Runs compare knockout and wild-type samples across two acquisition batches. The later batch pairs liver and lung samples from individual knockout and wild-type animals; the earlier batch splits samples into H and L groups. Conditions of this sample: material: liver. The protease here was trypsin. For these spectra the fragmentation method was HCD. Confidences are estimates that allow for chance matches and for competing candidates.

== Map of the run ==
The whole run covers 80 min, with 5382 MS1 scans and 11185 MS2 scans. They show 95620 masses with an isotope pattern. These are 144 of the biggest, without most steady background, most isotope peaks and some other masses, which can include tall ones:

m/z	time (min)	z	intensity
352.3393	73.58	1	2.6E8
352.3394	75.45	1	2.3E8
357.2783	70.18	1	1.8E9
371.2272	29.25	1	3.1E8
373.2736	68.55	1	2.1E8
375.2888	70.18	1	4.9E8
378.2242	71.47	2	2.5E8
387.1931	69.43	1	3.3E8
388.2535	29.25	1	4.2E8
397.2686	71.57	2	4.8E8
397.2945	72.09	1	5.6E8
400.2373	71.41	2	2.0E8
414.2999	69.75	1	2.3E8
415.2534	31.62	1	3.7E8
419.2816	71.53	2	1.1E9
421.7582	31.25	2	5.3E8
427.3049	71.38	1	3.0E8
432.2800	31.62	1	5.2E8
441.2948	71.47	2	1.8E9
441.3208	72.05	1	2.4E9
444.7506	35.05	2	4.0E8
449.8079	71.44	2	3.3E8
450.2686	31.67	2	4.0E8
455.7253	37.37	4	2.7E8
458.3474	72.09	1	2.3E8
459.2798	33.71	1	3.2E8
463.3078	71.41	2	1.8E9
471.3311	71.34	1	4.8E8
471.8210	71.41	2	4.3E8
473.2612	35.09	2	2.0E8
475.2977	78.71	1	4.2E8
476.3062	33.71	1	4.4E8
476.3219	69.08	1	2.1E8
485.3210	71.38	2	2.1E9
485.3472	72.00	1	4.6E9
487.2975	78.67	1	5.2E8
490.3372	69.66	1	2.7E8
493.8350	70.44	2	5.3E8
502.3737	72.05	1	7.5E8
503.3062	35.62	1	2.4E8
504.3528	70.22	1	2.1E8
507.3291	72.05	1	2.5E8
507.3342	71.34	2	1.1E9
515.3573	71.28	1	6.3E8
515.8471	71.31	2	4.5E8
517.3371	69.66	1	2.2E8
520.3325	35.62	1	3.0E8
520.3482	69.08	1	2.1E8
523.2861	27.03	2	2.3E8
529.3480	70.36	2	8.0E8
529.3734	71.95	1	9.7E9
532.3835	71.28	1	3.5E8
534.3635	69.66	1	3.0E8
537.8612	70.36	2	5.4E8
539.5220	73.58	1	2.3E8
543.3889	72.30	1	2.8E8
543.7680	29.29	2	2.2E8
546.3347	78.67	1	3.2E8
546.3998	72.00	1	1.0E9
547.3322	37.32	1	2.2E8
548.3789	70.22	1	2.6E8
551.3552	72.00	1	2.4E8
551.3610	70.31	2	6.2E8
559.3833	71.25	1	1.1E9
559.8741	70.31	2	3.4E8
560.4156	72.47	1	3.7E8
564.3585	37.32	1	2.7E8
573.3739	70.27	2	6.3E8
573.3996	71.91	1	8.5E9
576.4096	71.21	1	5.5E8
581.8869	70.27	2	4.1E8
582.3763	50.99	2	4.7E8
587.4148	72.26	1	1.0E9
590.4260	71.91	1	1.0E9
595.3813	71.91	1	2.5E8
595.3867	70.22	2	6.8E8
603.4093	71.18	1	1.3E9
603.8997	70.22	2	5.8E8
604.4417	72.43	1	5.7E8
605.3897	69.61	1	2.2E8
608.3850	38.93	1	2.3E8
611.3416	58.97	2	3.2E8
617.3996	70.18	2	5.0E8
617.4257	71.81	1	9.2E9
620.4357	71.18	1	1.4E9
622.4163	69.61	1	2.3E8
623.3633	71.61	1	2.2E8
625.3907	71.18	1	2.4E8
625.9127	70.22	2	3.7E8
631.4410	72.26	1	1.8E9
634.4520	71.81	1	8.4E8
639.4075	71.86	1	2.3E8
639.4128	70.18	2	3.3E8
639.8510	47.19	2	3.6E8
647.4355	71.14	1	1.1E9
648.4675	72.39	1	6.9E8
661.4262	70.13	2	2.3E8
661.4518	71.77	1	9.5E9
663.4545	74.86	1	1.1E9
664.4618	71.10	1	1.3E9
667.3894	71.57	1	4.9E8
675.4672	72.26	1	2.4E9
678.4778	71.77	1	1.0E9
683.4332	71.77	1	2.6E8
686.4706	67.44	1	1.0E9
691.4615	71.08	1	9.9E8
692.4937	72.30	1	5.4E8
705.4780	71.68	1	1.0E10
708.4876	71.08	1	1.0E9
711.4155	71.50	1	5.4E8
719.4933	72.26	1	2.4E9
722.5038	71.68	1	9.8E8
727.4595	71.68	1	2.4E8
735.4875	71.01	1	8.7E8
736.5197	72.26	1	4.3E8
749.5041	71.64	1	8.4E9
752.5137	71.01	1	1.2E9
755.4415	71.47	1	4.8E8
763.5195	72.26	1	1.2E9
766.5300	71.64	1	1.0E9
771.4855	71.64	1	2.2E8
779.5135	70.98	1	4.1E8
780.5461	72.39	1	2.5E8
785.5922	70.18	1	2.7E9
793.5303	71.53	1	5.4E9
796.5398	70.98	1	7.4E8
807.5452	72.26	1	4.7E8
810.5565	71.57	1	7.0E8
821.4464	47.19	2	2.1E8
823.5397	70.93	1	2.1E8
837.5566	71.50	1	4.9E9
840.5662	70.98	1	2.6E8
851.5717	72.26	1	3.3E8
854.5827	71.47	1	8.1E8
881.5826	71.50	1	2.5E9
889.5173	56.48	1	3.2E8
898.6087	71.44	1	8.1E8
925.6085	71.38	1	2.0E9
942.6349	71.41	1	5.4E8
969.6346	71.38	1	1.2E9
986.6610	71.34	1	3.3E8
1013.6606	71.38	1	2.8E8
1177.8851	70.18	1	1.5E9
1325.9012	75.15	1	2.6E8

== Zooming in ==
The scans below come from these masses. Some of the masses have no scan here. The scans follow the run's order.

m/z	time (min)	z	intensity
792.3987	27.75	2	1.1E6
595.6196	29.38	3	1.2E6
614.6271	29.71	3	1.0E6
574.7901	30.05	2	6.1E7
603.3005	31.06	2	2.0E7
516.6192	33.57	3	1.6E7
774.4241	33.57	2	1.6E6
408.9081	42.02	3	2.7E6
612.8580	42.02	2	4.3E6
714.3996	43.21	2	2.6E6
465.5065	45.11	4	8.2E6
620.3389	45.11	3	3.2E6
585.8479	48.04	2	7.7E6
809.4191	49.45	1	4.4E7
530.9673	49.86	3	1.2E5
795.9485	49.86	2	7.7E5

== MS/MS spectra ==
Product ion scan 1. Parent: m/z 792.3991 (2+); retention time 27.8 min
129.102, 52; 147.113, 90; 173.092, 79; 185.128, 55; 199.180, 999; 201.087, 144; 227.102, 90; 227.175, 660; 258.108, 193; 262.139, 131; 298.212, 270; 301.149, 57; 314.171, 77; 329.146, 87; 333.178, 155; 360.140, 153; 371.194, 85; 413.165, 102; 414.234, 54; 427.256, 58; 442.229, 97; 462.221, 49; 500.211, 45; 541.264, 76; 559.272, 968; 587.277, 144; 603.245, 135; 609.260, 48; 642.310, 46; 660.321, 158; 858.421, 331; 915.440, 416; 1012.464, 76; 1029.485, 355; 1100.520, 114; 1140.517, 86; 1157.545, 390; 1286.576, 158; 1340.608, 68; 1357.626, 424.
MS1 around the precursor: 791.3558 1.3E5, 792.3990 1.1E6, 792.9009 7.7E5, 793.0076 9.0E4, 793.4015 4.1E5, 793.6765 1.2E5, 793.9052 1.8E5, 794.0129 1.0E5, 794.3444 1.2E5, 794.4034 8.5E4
ID: IIAEGANGPTTPEADK
Chance of being right: 0.99
Fragment matches: 129.102 = y1-18; 147.113 = y1; 173.092 = int. AE-28; 185.128 = int. IA; 199.180 = a2; 201.087 = int. AE; 227.102 = int. PE; 227.175 = b2; 258.108 = int. AEG; 262.139 = y2; 298.212 = b3; 314.171 = int. IAE; 329.146 = int. AEGA; 333.178 = y3; 371.194 = int. IAEG; 413.165 = int. PEAD; 427.256 = b4; 462.221 = y4; 541.264 = y5-18; 559.272 = y5; 642.310 = y6-18; 660.321 = y6; 858.421 = y8; 915.440 = y9; 1012.464 = y10-17; 1029.485 = y10; 1100.520 = y11; 1140.517 = y12-17; 1157.545 = y12; 1286.576 = y13; 1340.608 = y14-17; 1357.626 = y14

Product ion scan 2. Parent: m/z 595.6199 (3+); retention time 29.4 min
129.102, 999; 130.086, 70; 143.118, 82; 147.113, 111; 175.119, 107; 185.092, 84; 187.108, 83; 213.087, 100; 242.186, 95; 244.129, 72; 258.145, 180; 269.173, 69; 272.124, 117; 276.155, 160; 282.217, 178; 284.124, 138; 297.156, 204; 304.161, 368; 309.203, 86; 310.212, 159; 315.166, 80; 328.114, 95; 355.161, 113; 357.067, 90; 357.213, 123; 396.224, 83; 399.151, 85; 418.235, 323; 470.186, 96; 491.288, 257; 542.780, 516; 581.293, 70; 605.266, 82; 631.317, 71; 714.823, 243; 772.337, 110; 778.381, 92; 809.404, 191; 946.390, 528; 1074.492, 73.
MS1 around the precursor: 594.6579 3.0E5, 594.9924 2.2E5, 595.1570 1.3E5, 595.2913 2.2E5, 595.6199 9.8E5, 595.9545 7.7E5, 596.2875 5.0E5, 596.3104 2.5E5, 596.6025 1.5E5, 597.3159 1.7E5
ID: IKDPDAAKPEDWDER
Chance of being right: 0.99
Fragment matches: 175.119 = y1; 242.186 = b2; 284.124 = int. PDA; 304.161 = y2; 328.114 = int. DPD; 355.161 = int. PDAA; 357.213 = b3; 399.151 = int. DPDA; 605.266 = y4; 714.823 = y12(2+); 772.337 = y13(2+); 946.390 = y7; 1074.492 = y8

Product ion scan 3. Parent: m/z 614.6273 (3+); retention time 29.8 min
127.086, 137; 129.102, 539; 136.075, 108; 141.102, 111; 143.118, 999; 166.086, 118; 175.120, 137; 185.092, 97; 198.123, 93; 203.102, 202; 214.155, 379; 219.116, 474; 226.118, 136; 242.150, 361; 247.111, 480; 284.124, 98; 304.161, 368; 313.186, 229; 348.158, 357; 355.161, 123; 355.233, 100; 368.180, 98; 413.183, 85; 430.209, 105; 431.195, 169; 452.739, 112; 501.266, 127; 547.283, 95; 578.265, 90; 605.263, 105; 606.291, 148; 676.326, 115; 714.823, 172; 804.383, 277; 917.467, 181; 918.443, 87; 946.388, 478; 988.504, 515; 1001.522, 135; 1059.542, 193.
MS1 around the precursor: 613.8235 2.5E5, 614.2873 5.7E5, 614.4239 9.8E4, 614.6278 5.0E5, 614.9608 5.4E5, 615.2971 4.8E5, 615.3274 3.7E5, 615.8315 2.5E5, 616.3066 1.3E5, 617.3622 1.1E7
ID: (cam)-IKDPDAAKPEDWDER
Chance of being right: 0.30
Other contenders: another sequence or form [0.70]
Fragment matches: 141.102 = b2-18(2+); 143.118 = a1; 175.120 = y1; 284.124 = int. PDA; 304.161 = y2; 355.161 = int. PDAA; 605.263 = y4; 714.823 = y12(2+); 946.388 = y7

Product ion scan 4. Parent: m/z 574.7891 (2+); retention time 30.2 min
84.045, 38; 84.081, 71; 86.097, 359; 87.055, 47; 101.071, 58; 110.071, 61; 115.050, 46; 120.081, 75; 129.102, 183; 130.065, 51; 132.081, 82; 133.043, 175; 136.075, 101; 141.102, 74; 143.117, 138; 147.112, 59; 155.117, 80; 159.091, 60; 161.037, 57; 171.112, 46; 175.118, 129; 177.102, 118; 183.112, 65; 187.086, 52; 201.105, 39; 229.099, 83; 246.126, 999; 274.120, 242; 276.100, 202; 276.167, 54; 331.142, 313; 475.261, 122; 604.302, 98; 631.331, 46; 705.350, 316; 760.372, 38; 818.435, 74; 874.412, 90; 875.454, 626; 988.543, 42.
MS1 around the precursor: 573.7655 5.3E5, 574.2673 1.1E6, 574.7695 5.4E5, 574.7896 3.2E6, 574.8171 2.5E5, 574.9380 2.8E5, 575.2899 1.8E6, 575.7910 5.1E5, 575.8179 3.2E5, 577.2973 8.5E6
ID: C(cam)LGLTEAQTR
Chance of being right: 0.99
Fragment matches: 84.045 = immonium E-18; 86.097 = immonium L/I; 101.071 = immonium Q; 133.043 = a1; 143.117 = int. LG-28; 171.112 = int. LG; 175.118 = y1; 246.126 = a2; 274.120 = b2; 276.167 = y2; 331.142 = b3; 475.261 = y4; 604.302 = y5; 705.350 = y6; 818.435 = y7; 875.454 = y8; 988.543 = y9

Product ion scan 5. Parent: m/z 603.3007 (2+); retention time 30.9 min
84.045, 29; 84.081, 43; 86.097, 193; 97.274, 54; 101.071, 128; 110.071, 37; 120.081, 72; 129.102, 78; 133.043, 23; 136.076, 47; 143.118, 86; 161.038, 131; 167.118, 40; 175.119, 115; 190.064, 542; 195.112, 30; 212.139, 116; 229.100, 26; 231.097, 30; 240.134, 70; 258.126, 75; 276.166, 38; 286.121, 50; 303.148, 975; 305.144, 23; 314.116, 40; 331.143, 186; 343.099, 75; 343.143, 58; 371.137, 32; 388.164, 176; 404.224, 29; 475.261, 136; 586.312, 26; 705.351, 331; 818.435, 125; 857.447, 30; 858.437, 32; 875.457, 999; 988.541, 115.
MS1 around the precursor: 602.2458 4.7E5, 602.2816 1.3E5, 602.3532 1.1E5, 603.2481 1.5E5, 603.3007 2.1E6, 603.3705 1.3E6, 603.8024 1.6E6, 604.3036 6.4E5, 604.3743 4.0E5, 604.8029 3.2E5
Relative to scan 4, the neutral mass is about 57.02 Da heavier. Recurring here: scan 4's y1, y2, y4, y6, y7, y8 and y9. Moved by the same mass: scan 4's b2 to 331.143, b3 to 388.164.
ID: (cam)-C(cam)LGLTEAQTR
Chance of being right: 0.70
Other contenders: another sequence or form [0.30]
Fragment matches: 84.045 = immonium E-18; 86.097 = immonium L/I; 101.071 = immonium Q; 133.043 = immonium C(cam); 175.119 = y1; 190.064 = a1; 231.097 = int. TE; 276.166 = y2; 303.148 = a2; 331.143 = b2; 388.164 = b3; 404.224 = y3; 475.261 = y4; 705.351 = y6; 818.435 = y7; 857.447 = y8-18; 858.437 = y8-17; 875.457 = y8; 988.541 = y9

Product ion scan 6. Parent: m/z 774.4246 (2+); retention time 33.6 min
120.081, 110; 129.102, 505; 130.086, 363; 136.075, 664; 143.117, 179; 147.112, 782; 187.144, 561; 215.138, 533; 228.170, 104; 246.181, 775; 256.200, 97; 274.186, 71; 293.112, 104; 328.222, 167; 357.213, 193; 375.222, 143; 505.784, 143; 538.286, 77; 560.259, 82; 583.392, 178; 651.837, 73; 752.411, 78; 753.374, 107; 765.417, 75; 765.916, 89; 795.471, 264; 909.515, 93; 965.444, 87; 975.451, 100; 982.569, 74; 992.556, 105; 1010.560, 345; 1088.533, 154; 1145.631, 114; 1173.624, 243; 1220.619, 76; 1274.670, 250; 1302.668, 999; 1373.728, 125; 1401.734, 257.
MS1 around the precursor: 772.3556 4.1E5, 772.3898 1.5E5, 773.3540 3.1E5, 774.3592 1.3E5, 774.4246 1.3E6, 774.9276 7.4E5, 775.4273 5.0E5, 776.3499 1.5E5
ID: TLIVRPDNTYEVK
Chance of being right: 0.99
Fragment matches: 129.102 = y1-18; 130.086 = y1-17; 136.075 = immonium Y; 147.112 = y1; 187.144 = a2; 215.138 = b2; 228.170 = y2-18; 246.181 = y2; 293.112 = int. YE; 328.222 = b3; 357.213 = y3-18; 375.222 = y3; 505.784 = b9(2+); 538.286 = y4; 583.392 = b5; 651.837 = b11(2+); 753.374 = y6; 765.417 = parent-18(2+); 765.916 = parent-17(2+); 795.471 = b7; 909.515 = b8; 982.569 = a9; 992.556 = b9-18; 1010.560 = b9; 1145.631 = a10; 1173.624 = b10; 1220.619 = y10; 1274.670 = a11; 1302.668 = b11; 1401.734 = b12

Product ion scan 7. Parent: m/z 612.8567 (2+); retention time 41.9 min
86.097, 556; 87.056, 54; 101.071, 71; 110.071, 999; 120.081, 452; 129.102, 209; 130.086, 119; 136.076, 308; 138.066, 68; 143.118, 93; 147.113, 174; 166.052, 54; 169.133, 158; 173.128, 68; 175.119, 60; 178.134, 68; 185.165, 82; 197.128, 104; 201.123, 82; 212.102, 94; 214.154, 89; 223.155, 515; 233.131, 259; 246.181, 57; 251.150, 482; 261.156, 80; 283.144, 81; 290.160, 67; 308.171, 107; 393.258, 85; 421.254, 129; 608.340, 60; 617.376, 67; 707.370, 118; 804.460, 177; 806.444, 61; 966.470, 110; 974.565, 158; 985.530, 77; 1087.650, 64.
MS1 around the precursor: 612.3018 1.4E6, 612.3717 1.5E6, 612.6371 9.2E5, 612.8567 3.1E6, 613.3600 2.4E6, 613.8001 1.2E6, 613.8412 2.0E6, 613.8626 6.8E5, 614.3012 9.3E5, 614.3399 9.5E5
ID: HLGLPVFNTVK
Chance of being right: 0.99
Fragment matches: 86.097 = immonium L/I; 87.056 = immonium N; 110.071 = immonium H; 120.081 = immonium F; 129.102 = y1-18; 130.086 = y1-17; 147.113 = y1; 169.133 = int. PV-28; 173.128 = int. TV-28; 197.128 = int. PV; 201.123 = int. TV; 223.155 = a2; 246.181 = y2; 251.150 = b2; 290.160 = b3-18; 308.171 = b3; 393.258 = a4; 421.254 = b4; 608.340 = y5; 617.376 = b6; 804.460 = y7; 974.565 = y9; 1087.650 = y10

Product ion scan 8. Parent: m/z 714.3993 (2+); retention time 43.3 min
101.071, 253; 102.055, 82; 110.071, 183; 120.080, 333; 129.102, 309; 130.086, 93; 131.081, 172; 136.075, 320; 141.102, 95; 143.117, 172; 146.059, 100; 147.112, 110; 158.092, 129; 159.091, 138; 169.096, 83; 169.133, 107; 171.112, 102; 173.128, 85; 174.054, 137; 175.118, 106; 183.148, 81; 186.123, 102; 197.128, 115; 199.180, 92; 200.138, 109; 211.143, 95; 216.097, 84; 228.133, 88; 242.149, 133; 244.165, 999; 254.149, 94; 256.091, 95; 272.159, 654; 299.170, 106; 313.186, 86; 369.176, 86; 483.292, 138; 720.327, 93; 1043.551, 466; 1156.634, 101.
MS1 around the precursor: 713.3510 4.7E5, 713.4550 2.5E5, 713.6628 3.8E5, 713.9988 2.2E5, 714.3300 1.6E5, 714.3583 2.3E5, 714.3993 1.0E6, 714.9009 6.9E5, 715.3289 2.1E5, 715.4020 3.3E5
ID: (cam)-TIIPLISQC(cam)TPK
Chance of being right: 0.35
Other contenders: another sequence or form [0.65]
Fragment matches: 101.071 = immonium Q; 129.102 = y1-18; 130.086 = y1-17; 131.081 = a1; 147.112 = y1; 183.148 = int. IP-28; 211.143 = int. IP; 216.097 = int. SQ; 244.165 = y2; 254.149 = b2-18; 272.159 = b2; 720.327 = y6; 1043.551 = y9; 1156.634 = y10

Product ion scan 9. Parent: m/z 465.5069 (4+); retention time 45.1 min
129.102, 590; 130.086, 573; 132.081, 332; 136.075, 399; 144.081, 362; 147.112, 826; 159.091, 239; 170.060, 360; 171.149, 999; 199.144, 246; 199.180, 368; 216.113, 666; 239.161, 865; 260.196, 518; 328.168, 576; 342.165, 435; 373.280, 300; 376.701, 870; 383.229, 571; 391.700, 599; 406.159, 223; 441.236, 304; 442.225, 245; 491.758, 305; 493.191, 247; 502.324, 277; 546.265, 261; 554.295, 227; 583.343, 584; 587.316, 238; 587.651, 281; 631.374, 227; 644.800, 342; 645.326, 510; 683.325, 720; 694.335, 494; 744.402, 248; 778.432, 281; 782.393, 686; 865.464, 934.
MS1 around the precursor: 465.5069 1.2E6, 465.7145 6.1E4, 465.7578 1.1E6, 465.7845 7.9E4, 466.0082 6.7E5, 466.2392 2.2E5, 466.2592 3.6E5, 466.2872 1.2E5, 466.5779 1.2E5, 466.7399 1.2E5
ID: VVYRPEHISFEELLK
Chance of being right: 0.99
Fragment matches: 129.102 = y1-18; 130.086 = y1-17; 136.075 = immonium Y; 147.112 = y1; 171.149 = a2; 199.144 = b2; 260.196 = y2; 373.280 = y3; 406.159 = int. FEE; 441.236 = b7(2+); 493.191 = int. SFEE; 502.324 = y4; 546.265 = int. YRPE; 554.295 = y13(3+); 587.316 = y14(3+); 587.651 = y14(3+) 13C; 744.402 = b6; 778.432 = y6; 865.464 = y7

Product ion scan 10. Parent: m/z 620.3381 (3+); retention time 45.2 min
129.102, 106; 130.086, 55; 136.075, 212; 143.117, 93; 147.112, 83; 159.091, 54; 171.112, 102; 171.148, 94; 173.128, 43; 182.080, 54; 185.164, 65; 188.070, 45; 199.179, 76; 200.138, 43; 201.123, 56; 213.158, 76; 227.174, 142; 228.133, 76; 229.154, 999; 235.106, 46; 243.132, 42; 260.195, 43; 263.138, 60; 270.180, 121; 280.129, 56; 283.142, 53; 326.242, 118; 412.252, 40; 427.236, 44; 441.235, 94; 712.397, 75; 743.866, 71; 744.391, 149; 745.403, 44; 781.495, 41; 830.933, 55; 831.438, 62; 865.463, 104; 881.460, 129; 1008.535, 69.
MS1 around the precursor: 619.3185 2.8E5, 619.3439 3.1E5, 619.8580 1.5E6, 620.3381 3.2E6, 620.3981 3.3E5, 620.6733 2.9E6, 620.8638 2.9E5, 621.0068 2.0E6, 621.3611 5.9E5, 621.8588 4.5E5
Same neutral mass as scan 9, in a different charge state and at about the same time. Shared peaks include scan 9's b7(2+), y1, y2 and y7.
ID: VVYRPEHISFEELLK
Chance of being right: 0.99
Fragment matches: 129.102 = y1-18; 130.086 = y1-17; 136.075 = immonium Y; 147.112 = y1; 171.148 = a2; 260.195 = y2; 441.235 = b7(2+); 743.866 = b12(2+); 830.933 = y13(2+); 831.438 = y13(2+) 13C; 865.463 = y7; 881.460 = b7

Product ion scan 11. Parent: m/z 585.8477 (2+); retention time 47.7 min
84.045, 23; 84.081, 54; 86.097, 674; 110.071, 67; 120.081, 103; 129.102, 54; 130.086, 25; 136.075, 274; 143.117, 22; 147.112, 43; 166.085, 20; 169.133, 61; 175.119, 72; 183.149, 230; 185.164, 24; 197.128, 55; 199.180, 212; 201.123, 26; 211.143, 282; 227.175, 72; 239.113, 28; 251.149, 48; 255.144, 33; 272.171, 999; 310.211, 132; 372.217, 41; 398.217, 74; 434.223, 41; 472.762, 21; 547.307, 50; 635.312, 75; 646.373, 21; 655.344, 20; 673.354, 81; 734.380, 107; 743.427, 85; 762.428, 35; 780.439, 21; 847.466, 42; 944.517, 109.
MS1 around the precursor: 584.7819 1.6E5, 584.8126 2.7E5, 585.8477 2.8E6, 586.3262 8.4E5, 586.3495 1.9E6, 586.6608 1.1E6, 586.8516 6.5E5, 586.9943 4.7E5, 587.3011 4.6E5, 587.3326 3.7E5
ID: ILPLVFTDPR
Chance of being right: 0.99
Fragment matches: 86.097 = immonium L/I; 120.081 = immonium F; 175.119 = y1; 183.149 = int. LP-28; 199.180 = a2; 211.143 = int. LP; 227.175 = b2; 255.144 = y2-17; 272.171 = y2; 310.211 = int. PLV; 472.762 = y8(2+); 635.312 = y5; 673.354 = int. PLVFTD; 734.380 = y6; 847.466 = y7; 944.517 = y8

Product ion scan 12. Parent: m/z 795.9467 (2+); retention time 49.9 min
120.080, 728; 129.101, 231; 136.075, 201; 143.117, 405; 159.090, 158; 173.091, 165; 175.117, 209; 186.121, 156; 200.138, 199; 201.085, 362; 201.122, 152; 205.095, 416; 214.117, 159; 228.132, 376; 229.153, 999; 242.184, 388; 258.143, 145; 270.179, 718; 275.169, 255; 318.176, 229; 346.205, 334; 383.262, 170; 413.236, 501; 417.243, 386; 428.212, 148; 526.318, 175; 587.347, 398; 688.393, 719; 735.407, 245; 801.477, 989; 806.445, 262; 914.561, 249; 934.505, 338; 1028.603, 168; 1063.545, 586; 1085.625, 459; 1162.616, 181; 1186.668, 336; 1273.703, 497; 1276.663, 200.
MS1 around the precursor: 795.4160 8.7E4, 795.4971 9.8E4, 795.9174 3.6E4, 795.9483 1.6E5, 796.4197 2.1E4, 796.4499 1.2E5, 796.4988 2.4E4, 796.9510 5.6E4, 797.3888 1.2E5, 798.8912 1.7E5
ID: FGISTGNIITGLAAGAK
Chance of being right: 0.99
Fragment matches: 120.080 = immonium F; 129.101 = y1-18; 200.138 = y2-18; 201.122 = y2-17; 205.095 = b2; 228.132 = int. NI; 258.143 = y3-17; 275.169 = y3; 318.176 = b3; 346.205 = y4; 417.243 = y5; 587.347 = y7; 688.393 = y8; 801.477 = y9; 914.561 = y10; 1028.603 = y11; 1085.625 = y12; 1186.668 = y13; 1273.703 = y14

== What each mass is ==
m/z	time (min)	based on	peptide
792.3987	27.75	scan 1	IIAEGANGPTTPEADK
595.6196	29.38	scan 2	IKDPDAAKPEDWDER
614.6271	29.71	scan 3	(cam)-IKDPDAAKPEDWDER (only a guess)
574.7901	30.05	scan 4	C(cam)LGLTEAQTR
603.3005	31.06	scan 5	(cam)-C(cam)LGLTEAQTR (uncertain)
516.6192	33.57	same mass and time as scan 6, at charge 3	TLIVRPDNTYEVK
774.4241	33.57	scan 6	TLIVRPDNTYEVK
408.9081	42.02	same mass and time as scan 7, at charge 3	HLGLPVFNTVK
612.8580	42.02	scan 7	HLGLPVFNTVK
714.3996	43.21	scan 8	(cam)-TIIPLISQC(cam)TPK (only a guess)
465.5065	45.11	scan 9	VVYRPEHISFEELLK
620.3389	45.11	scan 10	VVYRPEHISFEELLK
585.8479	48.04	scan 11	ILPLVFTDPR
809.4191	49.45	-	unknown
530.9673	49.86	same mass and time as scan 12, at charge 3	FGISTGNIITGLAAGAK
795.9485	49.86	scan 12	FGISTGNIITGLAAGAK